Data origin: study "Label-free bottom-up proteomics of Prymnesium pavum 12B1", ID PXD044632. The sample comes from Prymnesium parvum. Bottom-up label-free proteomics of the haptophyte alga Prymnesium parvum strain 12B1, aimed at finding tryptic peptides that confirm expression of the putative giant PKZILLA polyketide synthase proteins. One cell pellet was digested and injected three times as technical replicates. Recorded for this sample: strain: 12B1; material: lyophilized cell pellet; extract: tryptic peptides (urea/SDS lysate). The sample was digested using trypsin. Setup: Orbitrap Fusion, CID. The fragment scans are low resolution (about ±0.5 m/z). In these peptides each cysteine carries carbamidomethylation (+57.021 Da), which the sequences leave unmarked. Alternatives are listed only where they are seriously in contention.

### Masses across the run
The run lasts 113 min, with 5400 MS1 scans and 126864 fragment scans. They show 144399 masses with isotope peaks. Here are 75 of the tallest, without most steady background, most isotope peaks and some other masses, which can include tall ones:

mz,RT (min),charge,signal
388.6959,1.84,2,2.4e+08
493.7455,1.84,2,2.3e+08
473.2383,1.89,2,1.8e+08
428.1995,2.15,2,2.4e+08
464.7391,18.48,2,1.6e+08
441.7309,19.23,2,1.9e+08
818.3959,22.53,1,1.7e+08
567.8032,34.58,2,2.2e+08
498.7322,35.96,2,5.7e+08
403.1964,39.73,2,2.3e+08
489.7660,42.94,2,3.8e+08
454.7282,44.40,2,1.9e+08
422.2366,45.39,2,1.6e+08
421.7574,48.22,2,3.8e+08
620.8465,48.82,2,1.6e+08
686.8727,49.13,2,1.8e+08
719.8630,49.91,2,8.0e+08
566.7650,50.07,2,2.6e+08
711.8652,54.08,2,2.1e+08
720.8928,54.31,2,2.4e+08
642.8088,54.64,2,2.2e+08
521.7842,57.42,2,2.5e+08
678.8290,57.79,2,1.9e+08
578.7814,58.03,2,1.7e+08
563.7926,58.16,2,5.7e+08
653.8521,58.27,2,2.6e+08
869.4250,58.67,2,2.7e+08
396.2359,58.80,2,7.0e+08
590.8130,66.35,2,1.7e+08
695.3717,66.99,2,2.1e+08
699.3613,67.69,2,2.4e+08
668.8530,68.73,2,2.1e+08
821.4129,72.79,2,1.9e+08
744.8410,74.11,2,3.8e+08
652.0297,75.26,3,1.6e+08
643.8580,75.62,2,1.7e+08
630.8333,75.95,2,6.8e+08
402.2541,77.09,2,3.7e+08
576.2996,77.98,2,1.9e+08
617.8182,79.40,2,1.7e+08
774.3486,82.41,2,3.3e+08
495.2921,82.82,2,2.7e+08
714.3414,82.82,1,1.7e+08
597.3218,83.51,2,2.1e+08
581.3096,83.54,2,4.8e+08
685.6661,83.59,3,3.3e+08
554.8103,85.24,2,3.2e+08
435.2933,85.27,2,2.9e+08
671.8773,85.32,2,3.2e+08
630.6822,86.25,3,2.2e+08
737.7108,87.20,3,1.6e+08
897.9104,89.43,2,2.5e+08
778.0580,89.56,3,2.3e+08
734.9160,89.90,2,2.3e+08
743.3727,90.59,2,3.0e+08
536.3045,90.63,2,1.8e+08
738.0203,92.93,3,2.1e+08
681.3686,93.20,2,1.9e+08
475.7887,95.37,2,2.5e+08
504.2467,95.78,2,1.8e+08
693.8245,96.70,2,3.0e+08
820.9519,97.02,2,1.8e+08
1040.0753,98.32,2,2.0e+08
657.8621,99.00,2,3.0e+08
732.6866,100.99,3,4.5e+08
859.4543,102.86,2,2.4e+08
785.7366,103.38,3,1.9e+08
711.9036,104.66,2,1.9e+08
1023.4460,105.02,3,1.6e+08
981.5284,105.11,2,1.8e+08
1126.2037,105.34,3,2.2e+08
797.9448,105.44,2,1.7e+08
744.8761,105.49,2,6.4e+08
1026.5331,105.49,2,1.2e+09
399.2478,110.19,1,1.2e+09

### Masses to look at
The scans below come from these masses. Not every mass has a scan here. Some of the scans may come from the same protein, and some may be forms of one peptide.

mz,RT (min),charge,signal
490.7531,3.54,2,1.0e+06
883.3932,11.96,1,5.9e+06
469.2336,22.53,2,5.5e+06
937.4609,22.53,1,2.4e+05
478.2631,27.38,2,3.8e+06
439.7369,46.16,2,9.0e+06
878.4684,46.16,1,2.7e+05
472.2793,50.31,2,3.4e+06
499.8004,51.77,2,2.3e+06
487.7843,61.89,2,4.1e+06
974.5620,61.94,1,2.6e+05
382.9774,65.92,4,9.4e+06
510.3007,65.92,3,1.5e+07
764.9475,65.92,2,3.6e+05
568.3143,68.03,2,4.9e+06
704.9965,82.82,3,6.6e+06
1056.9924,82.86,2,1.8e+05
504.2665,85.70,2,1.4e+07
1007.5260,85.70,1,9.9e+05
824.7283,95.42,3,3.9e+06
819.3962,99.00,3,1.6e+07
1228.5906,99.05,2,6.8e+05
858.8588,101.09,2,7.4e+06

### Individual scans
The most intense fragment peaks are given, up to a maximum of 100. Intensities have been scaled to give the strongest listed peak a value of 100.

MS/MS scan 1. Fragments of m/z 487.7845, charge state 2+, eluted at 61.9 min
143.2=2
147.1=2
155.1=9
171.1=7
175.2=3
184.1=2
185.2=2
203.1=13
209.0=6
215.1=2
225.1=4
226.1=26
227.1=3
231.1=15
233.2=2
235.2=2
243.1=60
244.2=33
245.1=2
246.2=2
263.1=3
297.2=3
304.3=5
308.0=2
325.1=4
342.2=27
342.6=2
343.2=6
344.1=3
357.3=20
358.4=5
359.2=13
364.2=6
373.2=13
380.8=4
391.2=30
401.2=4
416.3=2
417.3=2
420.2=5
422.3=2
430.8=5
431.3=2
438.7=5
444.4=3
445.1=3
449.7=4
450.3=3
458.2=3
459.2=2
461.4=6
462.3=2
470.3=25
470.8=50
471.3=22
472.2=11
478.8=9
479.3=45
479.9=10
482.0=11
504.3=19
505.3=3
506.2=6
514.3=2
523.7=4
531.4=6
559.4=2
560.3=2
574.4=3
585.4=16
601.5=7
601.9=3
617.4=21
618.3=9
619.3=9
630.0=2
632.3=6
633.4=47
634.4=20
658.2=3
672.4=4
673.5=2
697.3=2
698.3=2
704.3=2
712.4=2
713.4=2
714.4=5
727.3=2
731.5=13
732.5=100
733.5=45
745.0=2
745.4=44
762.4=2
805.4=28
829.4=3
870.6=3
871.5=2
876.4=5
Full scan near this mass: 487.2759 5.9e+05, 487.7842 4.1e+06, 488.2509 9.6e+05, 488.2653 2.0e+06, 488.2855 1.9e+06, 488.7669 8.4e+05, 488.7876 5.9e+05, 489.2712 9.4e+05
Peak labels: y1 147.1, y3 357.3, y4 470.3, y5 633.4, y6 732.5, b2 243.1, b3 342.2, b6 731.5, b2-H2O 225.1, b2-NH3 226.1, b3-NH3 325.1, b6-NH3 714.4, a2 215.1, precursor-H2O 2+ 478.8, y3 isotope 358.4, y5 isotope 634.4, y6 isotope 733.5
Candidate peptides:
  NQVYLLPK (0.99)
Protein: Multifunctional fusion protein (AB1Y20_019795, A0AB34JV15)

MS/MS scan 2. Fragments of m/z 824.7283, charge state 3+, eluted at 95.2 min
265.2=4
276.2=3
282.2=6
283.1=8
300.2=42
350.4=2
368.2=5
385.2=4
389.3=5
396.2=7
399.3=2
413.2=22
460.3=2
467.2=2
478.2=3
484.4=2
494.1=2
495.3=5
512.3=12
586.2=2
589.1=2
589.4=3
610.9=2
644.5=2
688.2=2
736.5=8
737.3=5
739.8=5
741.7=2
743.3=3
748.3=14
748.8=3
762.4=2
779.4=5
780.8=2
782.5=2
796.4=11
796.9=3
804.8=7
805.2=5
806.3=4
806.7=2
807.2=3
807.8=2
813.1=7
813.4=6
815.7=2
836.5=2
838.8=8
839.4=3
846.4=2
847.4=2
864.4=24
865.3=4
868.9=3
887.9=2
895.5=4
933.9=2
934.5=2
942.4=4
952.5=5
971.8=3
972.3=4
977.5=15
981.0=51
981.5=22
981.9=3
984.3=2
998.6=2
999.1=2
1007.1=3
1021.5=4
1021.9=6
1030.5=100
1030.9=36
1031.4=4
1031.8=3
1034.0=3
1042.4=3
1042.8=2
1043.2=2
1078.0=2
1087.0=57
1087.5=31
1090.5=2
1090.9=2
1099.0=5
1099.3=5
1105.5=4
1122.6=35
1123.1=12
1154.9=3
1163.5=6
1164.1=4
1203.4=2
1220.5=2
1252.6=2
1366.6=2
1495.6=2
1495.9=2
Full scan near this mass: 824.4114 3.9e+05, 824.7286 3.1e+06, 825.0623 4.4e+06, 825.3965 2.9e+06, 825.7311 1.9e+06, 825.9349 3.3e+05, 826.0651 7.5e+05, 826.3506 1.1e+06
Peak labels: y2 276.2, y3 389.3, y4 460.3, y5 589.4, y6 736.5, y7 864.4, y8 977.5, y10 1220.5, y15 2+ 895.5, y16 2+ 952.5, y17 2+ 981.0, y18 2+ 1030.5, y19 2+ 1087.0, y20 2+ 1122.6, b3 300.2, b4 413.2, b5 512.3, b8 796.4, b12 1252.6, b13 1366.6, b14 1495.6, b14 2+ 748.3, b16 2+ 868.9, b17 2+ 942.4, b18 2+ 1007.1, b20 2+ 1099.0, b21 2+ 1163.5, y7-H2O 846.4, y7-NH3 847.4, b3-H2O 282.2, b3-NH3 283.1, b4-NH3 396.2, b5-NH3 495.3, b8-NH3 779.4, a4 385.2, y6 isotope 737.3, y7 isotope 865.3
Candidate peptides:
  NNAIVGNIGHFDNEIQM(ox)EALEK (0.99)
Protein: Multifunctional fusion protein (AB1Y20_019795, A0AB34JV15)

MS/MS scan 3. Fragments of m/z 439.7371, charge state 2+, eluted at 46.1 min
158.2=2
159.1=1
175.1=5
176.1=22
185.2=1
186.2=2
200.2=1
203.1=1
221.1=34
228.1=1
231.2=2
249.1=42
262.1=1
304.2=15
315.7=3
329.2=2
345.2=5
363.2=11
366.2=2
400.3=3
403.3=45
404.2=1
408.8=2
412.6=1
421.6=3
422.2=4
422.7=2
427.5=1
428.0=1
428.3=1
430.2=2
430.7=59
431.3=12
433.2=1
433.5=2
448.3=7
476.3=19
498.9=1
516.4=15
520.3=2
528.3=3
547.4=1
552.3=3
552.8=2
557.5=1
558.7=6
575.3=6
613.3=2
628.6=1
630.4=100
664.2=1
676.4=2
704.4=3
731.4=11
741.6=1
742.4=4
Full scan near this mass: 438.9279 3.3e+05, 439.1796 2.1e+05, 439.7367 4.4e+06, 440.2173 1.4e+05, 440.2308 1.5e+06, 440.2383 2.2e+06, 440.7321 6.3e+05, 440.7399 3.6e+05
Peak labels: y1 175.1, y2 304.2, y3 403.3, y4 516.4, y5 630.4, y5 2+ 315.7, y6 731.4, b2 249.1, b3 363.2, b4 476.3, b5 575.3, b6 704.4, y1-NH3 158.2, y5-NH3 613.3, b2-H2O 231.2, b3-H2O 345.2, a2 221.1, a4 448.3, precursor-H2O 2+ 430.7, y3 isotope 404.2
Candidate peptides:
  FTNLVER (0.99)
Protein: Multifunctional fusion protein (AB1Y20_019795, A0AB34JV15)

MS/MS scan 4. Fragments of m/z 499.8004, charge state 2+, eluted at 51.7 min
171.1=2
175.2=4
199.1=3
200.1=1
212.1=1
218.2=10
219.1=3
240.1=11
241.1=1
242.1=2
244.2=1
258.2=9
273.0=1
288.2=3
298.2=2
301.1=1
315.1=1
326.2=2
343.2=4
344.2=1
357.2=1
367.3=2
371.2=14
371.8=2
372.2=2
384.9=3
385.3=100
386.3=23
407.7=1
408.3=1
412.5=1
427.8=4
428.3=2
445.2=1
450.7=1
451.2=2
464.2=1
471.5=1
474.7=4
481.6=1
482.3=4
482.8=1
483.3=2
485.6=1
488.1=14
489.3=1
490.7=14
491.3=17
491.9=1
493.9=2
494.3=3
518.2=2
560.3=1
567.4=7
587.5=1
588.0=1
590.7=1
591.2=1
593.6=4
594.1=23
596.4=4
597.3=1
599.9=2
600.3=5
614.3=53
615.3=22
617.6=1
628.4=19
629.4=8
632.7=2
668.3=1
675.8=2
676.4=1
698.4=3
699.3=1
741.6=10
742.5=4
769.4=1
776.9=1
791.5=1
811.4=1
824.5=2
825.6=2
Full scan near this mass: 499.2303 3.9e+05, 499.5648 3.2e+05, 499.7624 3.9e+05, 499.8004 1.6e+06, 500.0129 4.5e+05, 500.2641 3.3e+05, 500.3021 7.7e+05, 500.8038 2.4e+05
Peak labels: y1 175.2, y2 288.2, y3 385.3, y5 628.4, y6 741.6, y7 2+ 427.8, b3 258.2, b4 371.2, b6 614.3, y3-H2O 367.3, b3-H2O 240.1, b6-H2O 596.4, a4 343.2, precursor-H2O 2+ 490.7, y3 isotope 386.3, b6-H2O isotope 597.3, b6 isotope 615.3, y5 isotope 629.4, y6 isotope 742.5
Candidate peptides:
  GSILKDPLR (0.95)
Protein: Multifunctional fusion protein (AB1Y20_019795, A0AB34JV15)

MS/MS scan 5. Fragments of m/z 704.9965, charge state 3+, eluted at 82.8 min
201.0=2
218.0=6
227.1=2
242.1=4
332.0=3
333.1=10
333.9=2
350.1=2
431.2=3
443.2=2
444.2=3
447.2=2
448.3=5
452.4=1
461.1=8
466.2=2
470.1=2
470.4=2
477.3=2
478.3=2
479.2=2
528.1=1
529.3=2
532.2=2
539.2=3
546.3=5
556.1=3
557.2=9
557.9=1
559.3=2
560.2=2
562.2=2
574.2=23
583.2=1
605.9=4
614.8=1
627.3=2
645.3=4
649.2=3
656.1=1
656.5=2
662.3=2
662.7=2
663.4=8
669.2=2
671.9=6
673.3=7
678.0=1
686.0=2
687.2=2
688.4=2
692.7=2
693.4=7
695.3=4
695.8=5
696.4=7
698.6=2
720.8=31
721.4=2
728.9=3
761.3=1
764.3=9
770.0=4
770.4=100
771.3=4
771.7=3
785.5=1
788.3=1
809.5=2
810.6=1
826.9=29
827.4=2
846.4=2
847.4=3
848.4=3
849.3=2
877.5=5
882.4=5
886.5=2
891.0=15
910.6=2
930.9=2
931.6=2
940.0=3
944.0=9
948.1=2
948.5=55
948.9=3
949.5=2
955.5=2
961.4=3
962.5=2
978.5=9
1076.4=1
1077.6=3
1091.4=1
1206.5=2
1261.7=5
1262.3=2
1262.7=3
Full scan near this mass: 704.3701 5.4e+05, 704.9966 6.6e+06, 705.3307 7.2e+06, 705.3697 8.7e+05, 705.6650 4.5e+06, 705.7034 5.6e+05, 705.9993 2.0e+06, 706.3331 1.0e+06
Peak labels: y3 333.1, y6 696.4, y8 910.6, y12 2+ 605.9, y13 2+ 663.4, y14 2+ 720.8, y15 2+ 770.4, y16 2+ 826.9, y18 2+ 948.5, b2 218.0, b4 461.1, b5 574.2, b6 673.3, b4-NH3 444.2, b5-NH3 557.2, a6 645.3, y17 2+ or b17 2+ 891.0
Candidate peptides:
  GCDQIVDDGGDATLLLHEGK (0.99)
Protein: Multifunctional fusion protein (AB1Y20_019795, A0AB34JV15)

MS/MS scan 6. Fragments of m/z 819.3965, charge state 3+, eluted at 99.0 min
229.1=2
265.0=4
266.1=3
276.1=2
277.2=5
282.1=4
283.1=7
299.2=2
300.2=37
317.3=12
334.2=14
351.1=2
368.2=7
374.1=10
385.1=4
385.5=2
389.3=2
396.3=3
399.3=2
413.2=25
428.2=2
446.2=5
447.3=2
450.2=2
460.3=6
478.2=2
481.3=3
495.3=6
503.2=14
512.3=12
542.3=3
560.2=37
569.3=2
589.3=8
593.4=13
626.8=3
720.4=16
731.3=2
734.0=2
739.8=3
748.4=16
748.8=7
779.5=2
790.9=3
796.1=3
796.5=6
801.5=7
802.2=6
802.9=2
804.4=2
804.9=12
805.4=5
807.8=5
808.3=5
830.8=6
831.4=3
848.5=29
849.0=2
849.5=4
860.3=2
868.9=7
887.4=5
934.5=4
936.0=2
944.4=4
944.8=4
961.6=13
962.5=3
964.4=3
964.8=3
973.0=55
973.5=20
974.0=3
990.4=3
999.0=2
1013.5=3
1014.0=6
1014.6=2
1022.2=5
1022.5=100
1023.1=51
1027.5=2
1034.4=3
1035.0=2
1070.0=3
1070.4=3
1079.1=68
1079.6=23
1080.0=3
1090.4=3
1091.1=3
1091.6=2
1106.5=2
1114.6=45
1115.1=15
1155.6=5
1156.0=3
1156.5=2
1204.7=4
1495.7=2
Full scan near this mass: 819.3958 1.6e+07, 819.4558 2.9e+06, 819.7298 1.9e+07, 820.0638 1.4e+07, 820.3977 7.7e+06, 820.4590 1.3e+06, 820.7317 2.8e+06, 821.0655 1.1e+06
Against scan 2, this peptide measures about 16.00 Da lighter. Shared peaks include scan 2's b5, b8, b14, b14 2+, b16 2+, y3, y4 and y5. Shifted by that mass, divided by the ion's charge: that scan's b17 2+ to 934.5, b18 2+ to 999.0, b20 2+ to 1091.1, b21 2+ to 1155.6, y6 to 720.4.
Peak labels: y3 389.3, y4 460.3, y5 589.3, y6 720.4, y7 848.5, y8 961.6, y8 2+ 481.3, y10 1204.7, y14 2+ 830.8, y15 2+ 887.4, y17 2+ 973.0, y18 2+ 1022.5, y19 2+ 1079.1, y20 2+ 1114.6, b2 229.1, b3 300.2, b4 413.2, b5 512.3, b6 569.3, b8 796.5, b14 1495.7, b14 2+ 748.4, b15 2+ 804.9, b16 2+ 868.9, b17 2+ 934.5, b18 2+ 999.0, b20 2+ 1091.1, b21 2+ 1155.6, b4-NH3 396.3, b8-NH3 779.5, b11-H2O 2+ 560.2, y8 isotope 962.5
Candidate peptides:
  NNAIVGNIGHFDNEIQMEALEK (0.99)
Protein: Multifunctional fusion protein (AB1Y20_019795, A0AB34JV15)

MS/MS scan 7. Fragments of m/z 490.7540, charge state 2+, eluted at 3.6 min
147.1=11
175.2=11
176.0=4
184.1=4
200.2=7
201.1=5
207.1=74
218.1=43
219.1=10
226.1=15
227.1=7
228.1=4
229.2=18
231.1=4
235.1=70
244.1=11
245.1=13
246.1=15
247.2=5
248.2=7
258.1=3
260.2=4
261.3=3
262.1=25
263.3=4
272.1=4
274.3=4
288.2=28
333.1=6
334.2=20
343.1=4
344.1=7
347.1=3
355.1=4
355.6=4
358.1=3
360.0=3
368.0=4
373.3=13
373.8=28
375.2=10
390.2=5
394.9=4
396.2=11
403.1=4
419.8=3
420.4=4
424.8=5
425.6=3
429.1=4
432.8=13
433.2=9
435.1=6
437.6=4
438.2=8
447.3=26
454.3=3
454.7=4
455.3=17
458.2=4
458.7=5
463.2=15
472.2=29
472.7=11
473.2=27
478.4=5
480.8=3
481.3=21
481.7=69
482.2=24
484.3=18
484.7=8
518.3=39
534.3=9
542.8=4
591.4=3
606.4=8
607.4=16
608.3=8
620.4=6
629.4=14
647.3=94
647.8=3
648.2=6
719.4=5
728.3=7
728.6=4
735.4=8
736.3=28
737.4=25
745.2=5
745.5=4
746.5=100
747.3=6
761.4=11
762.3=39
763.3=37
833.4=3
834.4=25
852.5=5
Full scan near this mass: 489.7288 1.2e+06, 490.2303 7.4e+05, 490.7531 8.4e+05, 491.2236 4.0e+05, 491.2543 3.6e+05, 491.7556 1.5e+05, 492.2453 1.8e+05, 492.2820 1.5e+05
Peak labels: y1 147.1, y2 262.1, y3 390.2, y4 447.3, y5 518.3, y6 647.3, y7 746.5, y7 2+ 373.8, y8 2+ 455.3, b2 235.1, b3 334.2, b4 463.2, b5 534.3, b6 591.4, b7 719.4, b8 834.4, y2-H2O 244.1, y2-NH3 245.1, y3-NH3 373.3, y6-H2O 629.4, a2 207.1, precursor-H2O 2+ 481.7
Candidate peptides:
  AYVEAGKDK (0.99)
Protein: Multifunctional fusion protein (AB1Y20_019795, A0AB34JV15)

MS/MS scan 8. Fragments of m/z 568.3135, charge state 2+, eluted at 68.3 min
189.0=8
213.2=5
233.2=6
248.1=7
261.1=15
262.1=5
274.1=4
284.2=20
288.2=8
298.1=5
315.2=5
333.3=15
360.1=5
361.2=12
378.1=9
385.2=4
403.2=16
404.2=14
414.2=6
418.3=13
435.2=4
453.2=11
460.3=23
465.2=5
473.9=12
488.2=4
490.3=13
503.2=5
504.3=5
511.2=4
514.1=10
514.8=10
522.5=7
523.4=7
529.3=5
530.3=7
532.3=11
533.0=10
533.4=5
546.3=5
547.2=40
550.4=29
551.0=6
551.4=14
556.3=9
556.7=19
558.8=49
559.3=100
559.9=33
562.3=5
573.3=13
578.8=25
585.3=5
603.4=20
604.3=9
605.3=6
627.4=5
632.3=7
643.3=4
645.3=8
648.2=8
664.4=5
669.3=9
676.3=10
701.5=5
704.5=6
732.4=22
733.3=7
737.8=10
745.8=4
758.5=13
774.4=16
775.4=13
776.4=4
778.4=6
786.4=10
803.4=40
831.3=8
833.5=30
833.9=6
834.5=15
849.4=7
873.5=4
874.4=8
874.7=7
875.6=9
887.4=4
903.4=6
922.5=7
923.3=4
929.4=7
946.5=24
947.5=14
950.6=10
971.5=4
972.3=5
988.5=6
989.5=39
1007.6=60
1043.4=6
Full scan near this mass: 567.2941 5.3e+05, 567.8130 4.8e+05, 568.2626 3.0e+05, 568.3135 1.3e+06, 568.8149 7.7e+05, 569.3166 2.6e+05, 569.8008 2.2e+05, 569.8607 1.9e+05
Peak labels: y2 333.3, y3 404.2, y5 664.4, y6 778.4, y7 849.4, y8 950.6, y9 1007.6, y9 2+ 504.3, b6 585.3, b7 732.4, b8 803.4, b9 989.5, y2-H2O 315.2, b8-NH3 786.4, b9-H2O 971.5, a7 704.5, precursor-H2O 2+ 559.3, b7 isotope 733.3
Candidate peptides:
  KGTANIFAWK (0.99)
Protein: Multifunctional fusion protein (AB1Y20_019795, A0AB34JV15)

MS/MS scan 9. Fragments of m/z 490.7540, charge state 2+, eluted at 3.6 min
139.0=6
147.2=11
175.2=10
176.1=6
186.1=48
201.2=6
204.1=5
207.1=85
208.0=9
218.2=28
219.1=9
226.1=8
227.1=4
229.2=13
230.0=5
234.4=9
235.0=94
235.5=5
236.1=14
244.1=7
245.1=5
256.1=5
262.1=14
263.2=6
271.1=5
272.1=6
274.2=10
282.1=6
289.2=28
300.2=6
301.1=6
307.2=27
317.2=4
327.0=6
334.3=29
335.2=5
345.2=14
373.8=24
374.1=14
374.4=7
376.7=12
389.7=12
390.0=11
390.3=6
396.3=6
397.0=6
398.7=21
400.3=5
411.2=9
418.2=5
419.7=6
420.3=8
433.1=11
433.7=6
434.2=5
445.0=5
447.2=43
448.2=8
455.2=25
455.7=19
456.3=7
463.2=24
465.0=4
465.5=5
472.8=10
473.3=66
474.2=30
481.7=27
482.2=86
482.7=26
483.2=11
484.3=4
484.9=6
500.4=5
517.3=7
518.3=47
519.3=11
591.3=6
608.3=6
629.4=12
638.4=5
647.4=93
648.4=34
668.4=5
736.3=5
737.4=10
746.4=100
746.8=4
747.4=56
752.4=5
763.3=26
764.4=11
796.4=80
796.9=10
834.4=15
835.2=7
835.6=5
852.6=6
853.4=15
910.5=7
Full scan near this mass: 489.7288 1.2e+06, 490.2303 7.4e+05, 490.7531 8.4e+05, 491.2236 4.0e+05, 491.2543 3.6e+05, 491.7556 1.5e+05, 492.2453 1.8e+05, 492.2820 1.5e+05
Same precursor as scan 7 and at about the same time. The peaks in common include scan 7's y2, y3, y4, y5, y6, y7, y7 2+ and y8 2+.
Peak labels: y1 147.2, y2 262.1, y3 390.3, y4 447.2, y5 518.3, y6 647.4, y7 746.4, y7 2+ 373.8, y8 2+ 455.2, b2 235.0, b3 334.3, b4 463.2, b6 591.3, b8 834.4, y5-H2O 500.4, y6-H2O 629.4, a2 207.1, precursor-H2O 2+ 481.7, y4 isotope 448.2, y5 isotope 519.3, y6 isotope 648.4, b8 isotope 835.2
Candidate peptides:
  AYVEAGKDK (0.99)
Protein: Multifunctional fusion protein (AB1Y20_019795, A0AB34JV15)

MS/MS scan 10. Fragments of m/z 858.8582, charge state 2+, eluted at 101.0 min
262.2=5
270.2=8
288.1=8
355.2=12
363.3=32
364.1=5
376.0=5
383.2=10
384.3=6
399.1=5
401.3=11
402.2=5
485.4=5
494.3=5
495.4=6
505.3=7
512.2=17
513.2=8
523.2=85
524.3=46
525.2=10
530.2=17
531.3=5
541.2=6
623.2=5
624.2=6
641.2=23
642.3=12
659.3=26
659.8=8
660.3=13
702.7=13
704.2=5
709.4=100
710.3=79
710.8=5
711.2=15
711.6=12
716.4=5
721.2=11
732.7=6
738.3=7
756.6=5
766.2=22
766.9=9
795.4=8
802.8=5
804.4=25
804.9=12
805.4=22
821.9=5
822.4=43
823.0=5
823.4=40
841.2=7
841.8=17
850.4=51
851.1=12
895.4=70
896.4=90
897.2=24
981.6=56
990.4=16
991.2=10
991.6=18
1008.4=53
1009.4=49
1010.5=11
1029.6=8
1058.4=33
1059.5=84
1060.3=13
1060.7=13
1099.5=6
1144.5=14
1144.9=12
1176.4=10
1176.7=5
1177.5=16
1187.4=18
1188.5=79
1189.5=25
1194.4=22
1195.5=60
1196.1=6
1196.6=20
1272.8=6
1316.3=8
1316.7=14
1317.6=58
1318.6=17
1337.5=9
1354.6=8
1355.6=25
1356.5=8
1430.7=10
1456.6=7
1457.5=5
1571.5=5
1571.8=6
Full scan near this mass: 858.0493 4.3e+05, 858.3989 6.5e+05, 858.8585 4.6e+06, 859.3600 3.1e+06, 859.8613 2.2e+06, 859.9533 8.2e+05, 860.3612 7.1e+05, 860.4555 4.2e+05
Peak labels: y2 262.2, y3 363.3, y4 523.2, y5 709.4, y6 895.4, y7 1058.4, y8 1187.4, b3 288.1, b4 401.3, b5 530.2, b6 659.3, b7 822.4, b8 1008.4, b9 1194.4, b10 1354.6, y4-H2O 505.3, b3-H2O 270.2, b4-H2O 383.2, b5-H2O 512.2, b6-H2O 641.2, b7-H2O 804.4, b8-H2O 990.4, y3 isotope 364.1, b5 isotope 531.3, b6-H2O isotope 642.3
Candidate peptides:
  GETLEEYWWCTDK (0.99)
Protein: Multifunctional fusion protein (AB1Y20_019795, A0AB34JV15)

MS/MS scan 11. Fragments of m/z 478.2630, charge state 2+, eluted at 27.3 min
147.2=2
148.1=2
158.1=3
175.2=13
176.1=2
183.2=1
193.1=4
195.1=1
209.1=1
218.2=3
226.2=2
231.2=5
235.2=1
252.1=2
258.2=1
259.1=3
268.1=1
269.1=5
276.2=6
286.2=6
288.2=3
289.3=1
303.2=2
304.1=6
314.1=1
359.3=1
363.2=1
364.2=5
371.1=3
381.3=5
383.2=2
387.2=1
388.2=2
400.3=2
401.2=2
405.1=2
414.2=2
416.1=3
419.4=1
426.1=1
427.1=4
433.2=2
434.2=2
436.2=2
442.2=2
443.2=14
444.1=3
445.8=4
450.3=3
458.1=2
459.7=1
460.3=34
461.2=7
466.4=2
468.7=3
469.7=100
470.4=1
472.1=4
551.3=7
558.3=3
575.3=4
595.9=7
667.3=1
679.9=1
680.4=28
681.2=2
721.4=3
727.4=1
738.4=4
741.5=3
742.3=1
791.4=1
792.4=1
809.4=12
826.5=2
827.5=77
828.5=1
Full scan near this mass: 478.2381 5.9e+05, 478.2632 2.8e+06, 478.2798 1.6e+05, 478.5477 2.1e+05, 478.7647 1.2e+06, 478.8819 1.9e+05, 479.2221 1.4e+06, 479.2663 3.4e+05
Peak labels: y1 147.2, y2 218.2, y3 381.3, y5 551.3, y6 680.4, y7 827.5, b2 276.2, b5 575.3, b6 738.4, b7 809.4, y3-NH3 364.2, b2-NH3 259.1, b5-NH3 558.3, b6-NH3 721.4, precursor-H2O 2+ 469.7, y6 isotope 681.2, y7 isotope 828.5
Candidate peptides:
  KFEAVYAK (0.98)
Protein: Multifunctional fusion protein (AB1Y20_019795, A0AB34JV15)

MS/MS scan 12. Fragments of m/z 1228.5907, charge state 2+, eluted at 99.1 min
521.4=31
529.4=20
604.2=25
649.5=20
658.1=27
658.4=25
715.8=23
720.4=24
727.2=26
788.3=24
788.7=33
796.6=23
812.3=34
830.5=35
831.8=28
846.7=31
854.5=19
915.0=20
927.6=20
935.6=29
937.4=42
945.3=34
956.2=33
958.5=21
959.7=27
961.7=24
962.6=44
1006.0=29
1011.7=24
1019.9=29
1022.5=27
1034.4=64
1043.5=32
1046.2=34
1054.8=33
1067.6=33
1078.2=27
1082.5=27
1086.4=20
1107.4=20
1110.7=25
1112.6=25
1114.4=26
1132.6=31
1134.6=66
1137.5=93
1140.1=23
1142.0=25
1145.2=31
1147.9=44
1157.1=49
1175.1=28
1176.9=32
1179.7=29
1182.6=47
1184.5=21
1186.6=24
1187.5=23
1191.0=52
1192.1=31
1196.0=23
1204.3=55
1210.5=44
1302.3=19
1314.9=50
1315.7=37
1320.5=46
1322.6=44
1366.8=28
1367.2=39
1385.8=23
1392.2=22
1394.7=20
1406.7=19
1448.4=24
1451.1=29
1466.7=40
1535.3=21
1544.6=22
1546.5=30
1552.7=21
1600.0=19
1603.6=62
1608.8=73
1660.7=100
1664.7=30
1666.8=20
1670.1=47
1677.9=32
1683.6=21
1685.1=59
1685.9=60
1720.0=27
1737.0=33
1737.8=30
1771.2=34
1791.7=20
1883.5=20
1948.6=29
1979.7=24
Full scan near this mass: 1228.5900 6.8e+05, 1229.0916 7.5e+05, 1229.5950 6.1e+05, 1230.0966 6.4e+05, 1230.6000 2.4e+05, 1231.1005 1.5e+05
Same neutral mass as scan 6, at another charge and at about the same time. Recurring here: that scan's y6, y8, y10, y18 2+ and y20 2+.
Peak labels: y6 720.4, y8 961.7, y10 1204.3, y12 1466.7, y13 1603.6, y14 1660.7, y18 2+ 1022.5, y20 2+ 1114.4, b11 1137.5, b13 1366.8, b15 1608.8, b16 1737.0, y10-H2O 1186.6, b18-NH3 1979.7
Candidate peptides:
  NNAIVGNIGHFDNEIQMEALEK (0.99)
Protein: Multifunctional fusion protein (AB1Y20_019795, A0AB34JV15)

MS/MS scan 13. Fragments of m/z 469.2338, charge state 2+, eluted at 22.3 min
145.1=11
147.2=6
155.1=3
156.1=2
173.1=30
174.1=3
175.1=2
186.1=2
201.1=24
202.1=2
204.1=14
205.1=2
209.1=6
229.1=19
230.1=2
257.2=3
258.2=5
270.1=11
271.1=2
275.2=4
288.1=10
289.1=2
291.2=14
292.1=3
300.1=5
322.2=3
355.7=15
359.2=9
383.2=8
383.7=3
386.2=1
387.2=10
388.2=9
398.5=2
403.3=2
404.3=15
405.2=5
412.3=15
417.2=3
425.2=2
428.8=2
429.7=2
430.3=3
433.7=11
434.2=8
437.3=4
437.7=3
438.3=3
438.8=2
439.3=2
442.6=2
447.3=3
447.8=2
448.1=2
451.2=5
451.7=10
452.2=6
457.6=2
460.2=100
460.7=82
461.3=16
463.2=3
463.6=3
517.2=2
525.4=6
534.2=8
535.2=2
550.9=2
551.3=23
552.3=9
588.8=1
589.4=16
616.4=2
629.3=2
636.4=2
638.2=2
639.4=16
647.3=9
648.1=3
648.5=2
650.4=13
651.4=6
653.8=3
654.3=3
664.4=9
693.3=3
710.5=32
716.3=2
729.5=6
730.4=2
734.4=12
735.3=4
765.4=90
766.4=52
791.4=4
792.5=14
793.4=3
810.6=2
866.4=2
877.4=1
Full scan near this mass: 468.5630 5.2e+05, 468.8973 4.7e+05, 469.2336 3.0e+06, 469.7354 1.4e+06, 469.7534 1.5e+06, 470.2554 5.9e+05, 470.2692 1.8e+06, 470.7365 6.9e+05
Peak labels: y1 147.2, y2 204.1, y3 291.2, y4 404.3, y5 551.3, y6 650.4, y7 765.4, y7 2+ 383.2, y8 866.4, y8 2+ 433.7, b2 173.1, b3 288.1, b4 387.2, b5 534.2, b6 647.3, b7 734.4, b8 791.4, b2-H2O 155.1, b3-H2O 270.1, b7-H2O 716.3, a2 145.1, a4 359.2, precursor-H2O 2+ 460.2, y4 isotope 405.2, b5 isotope 535.2, y5 isotope 552.3, y6 isotope 651.4, b7 isotope 735.3, y7 isotope 766.4
Candidate peptides:
  ATDVM(ox)LSGK (0.99)
Protein: Multifunctional fusion protein (AB1Y20_019795, A0AB34JV15)

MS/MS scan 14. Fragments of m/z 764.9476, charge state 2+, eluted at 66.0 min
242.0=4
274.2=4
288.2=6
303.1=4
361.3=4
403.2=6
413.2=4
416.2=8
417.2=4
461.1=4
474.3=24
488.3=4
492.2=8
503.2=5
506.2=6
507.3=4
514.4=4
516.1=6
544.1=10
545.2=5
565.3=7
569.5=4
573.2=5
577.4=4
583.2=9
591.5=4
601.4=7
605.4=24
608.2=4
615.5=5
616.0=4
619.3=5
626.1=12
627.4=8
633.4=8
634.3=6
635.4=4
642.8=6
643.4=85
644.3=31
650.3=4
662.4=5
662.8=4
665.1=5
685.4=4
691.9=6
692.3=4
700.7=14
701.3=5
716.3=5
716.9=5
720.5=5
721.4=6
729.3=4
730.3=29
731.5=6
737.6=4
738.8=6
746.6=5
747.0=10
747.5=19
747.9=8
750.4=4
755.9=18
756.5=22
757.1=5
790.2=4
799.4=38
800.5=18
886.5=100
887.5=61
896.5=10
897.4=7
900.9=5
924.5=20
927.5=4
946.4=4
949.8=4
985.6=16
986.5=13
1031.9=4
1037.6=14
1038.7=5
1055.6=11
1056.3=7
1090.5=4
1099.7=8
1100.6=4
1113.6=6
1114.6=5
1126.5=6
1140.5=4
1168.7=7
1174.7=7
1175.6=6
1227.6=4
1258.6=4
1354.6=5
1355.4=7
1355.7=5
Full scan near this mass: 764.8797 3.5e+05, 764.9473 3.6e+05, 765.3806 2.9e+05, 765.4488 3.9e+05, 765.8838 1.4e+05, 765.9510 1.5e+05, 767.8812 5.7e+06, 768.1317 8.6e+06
Peak labels: y5 569.5, y6 626.1, y9 924.5, y10 1037.6, y11 1174.7, b3 242.0, b5 492.2, b6 605.4, b7 662.4, b12 1168.7, y7-H2O 721.4, b5-H2O 474.3, b9-NH3 886.5, a6 577.4, precursor-H2O 2+ 755.9, b9-NH3 isotope 887.5, y10 isotope 1038.7, y11 isotope 1175.6
Candidate peptides:
  VAALHLGQLGAHLTK (0.99)
Protein: Multifunctional fusion protein (AB1Y20_019795, A0AB34JV15)

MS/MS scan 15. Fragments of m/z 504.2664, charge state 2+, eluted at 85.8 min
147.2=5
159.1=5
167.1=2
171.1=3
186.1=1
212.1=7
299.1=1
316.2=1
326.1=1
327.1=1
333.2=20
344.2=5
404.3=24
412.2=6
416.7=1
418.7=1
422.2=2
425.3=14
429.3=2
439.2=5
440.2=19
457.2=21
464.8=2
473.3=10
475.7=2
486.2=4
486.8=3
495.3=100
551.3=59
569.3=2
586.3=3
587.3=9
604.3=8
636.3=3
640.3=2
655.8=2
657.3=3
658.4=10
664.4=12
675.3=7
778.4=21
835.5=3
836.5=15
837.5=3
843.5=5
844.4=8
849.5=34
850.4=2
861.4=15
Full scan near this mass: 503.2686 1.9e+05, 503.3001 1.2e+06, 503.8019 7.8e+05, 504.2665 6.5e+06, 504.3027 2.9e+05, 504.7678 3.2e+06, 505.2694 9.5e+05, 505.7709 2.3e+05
Relative to scan 8, this peptide measures about 128.09 Da lighter. The peaks in common include that scan's y2, y3, y5, y6 and y7. Shifted by that mass: that scan's b6 to 457.2 (b5 here), b7 to 604.3 (b6 here), b8 to 675.3 (b7 here), b9 to 861.4 (b8 here).
Peak labels: y1 147.2, y2 333.2, y3 404.3, y4 551.3, y5 664.4, y6 778.4, y7 849.5, y7 2+ 425.3, b4 344.2, b5 457.2, b6 604.3, b7 675.3, b8 861.4, b3-H2O 212.1, b4-H2O 326.1, b5-H2O 439.2, b5-NH3 440.2, b6-H2O 586.3, b6-NH3 587.3, b7-H2O 657.3, b7-NH3 658.4, b8-H2O 843.5, b8-NH3 844.4, a5 429.3, precursor-H2O 2+ 495.3, y7 isotope 850.4
Candidate peptides:
  GTANIFAWK (0.99)
Protein: Multifunctional fusion protein (AB1Y20_019795, A0AB34JV15)

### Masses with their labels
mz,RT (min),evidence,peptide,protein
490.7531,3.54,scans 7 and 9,AYVEAGKDK,Multifunctional fusion protein (A0AB34JV15)
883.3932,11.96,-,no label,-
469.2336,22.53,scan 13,ATDVM(ox)LSGK,Multifunctional fusion protein (A0AB34JV15)
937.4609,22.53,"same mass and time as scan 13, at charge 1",ATDVM(ox)LSGK,Multifunctional fusion protein (A0AB34JV15)
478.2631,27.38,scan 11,KFEAVYAK,Multifunctional fusion protein (A0AB34JV15)
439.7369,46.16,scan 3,FTNLVER,Multifunctional fusion protein (A0AB34JV15)
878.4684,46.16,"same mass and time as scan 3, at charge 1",FTNLVER,Multifunctional fusion protein (A0AB34JV15)
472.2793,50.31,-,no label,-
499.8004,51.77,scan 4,GSILKDPLR,Multifunctional fusion protein (A0AB34JV15)
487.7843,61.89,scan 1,NQVYLLPK,Multifunctional fusion protein (A0AB34JV15)
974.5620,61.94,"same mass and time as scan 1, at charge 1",NQVYLLPK,Multifunctional fusion protein (A0AB34JV15)
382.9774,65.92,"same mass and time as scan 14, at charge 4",VAALHLGQLGAHLTK,Multifunctional fusion protein (A0AB34JV15)
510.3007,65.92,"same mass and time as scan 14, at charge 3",VAALHLGQLGAHLTK,Multifunctional fusion protein (A0AB34JV15)
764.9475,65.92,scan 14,VAALHLGQLGAHLTK,Multifunctional fusion protein (A0AB34JV15)
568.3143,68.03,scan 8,KGTANIFAWK,Multifunctional fusion protein (A0AB34JV15)
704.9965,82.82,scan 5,GCDQIVDDGGDATLLLHEGK,Multifunctional fusion protein (A0AB34JV15)
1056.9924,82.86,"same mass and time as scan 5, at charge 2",GCDQIVDDGGDATLLLHEGK,Multifunctional fusion protein (A0AB34JV15)
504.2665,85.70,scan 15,GTANIFAWK,Multifunctional fusion protein (A0AB34JV15)
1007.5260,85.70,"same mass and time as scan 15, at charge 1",GTANIFAWK,Multifunctional fusion protein (A0AB34JV15)
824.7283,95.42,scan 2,NNAIVGNIGHFDNEIQM(ox)EALEK,Multifunctional fusion protein (A0AB34JV15)
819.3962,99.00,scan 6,NNAIVGNIGHFDNEIQMEALEK,Multifunctional fusion protein (A0AB34JV15)
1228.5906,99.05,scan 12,NNAIVGNIGHFDNEIQMEALEK,Multifunctional fusion protein (A0AB34JV15)
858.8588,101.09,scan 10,GETLEEYWWCTDK,Multifunctional fusion protein (A0AB34JV15)

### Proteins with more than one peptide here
- Scans 1, 2, 3, 4, 5, 6, 7, 8, 9, 10, 11, 12, 13, 14 and 15: 12 peptides of Multifunctional fusion protein (AB1Y20_019795, A0AB34JV15). These scans cover residues 538-560, 569-596, 620-635, 692-700, 778-799, 860-868, 875-882 and 888-902 of its 926 residues.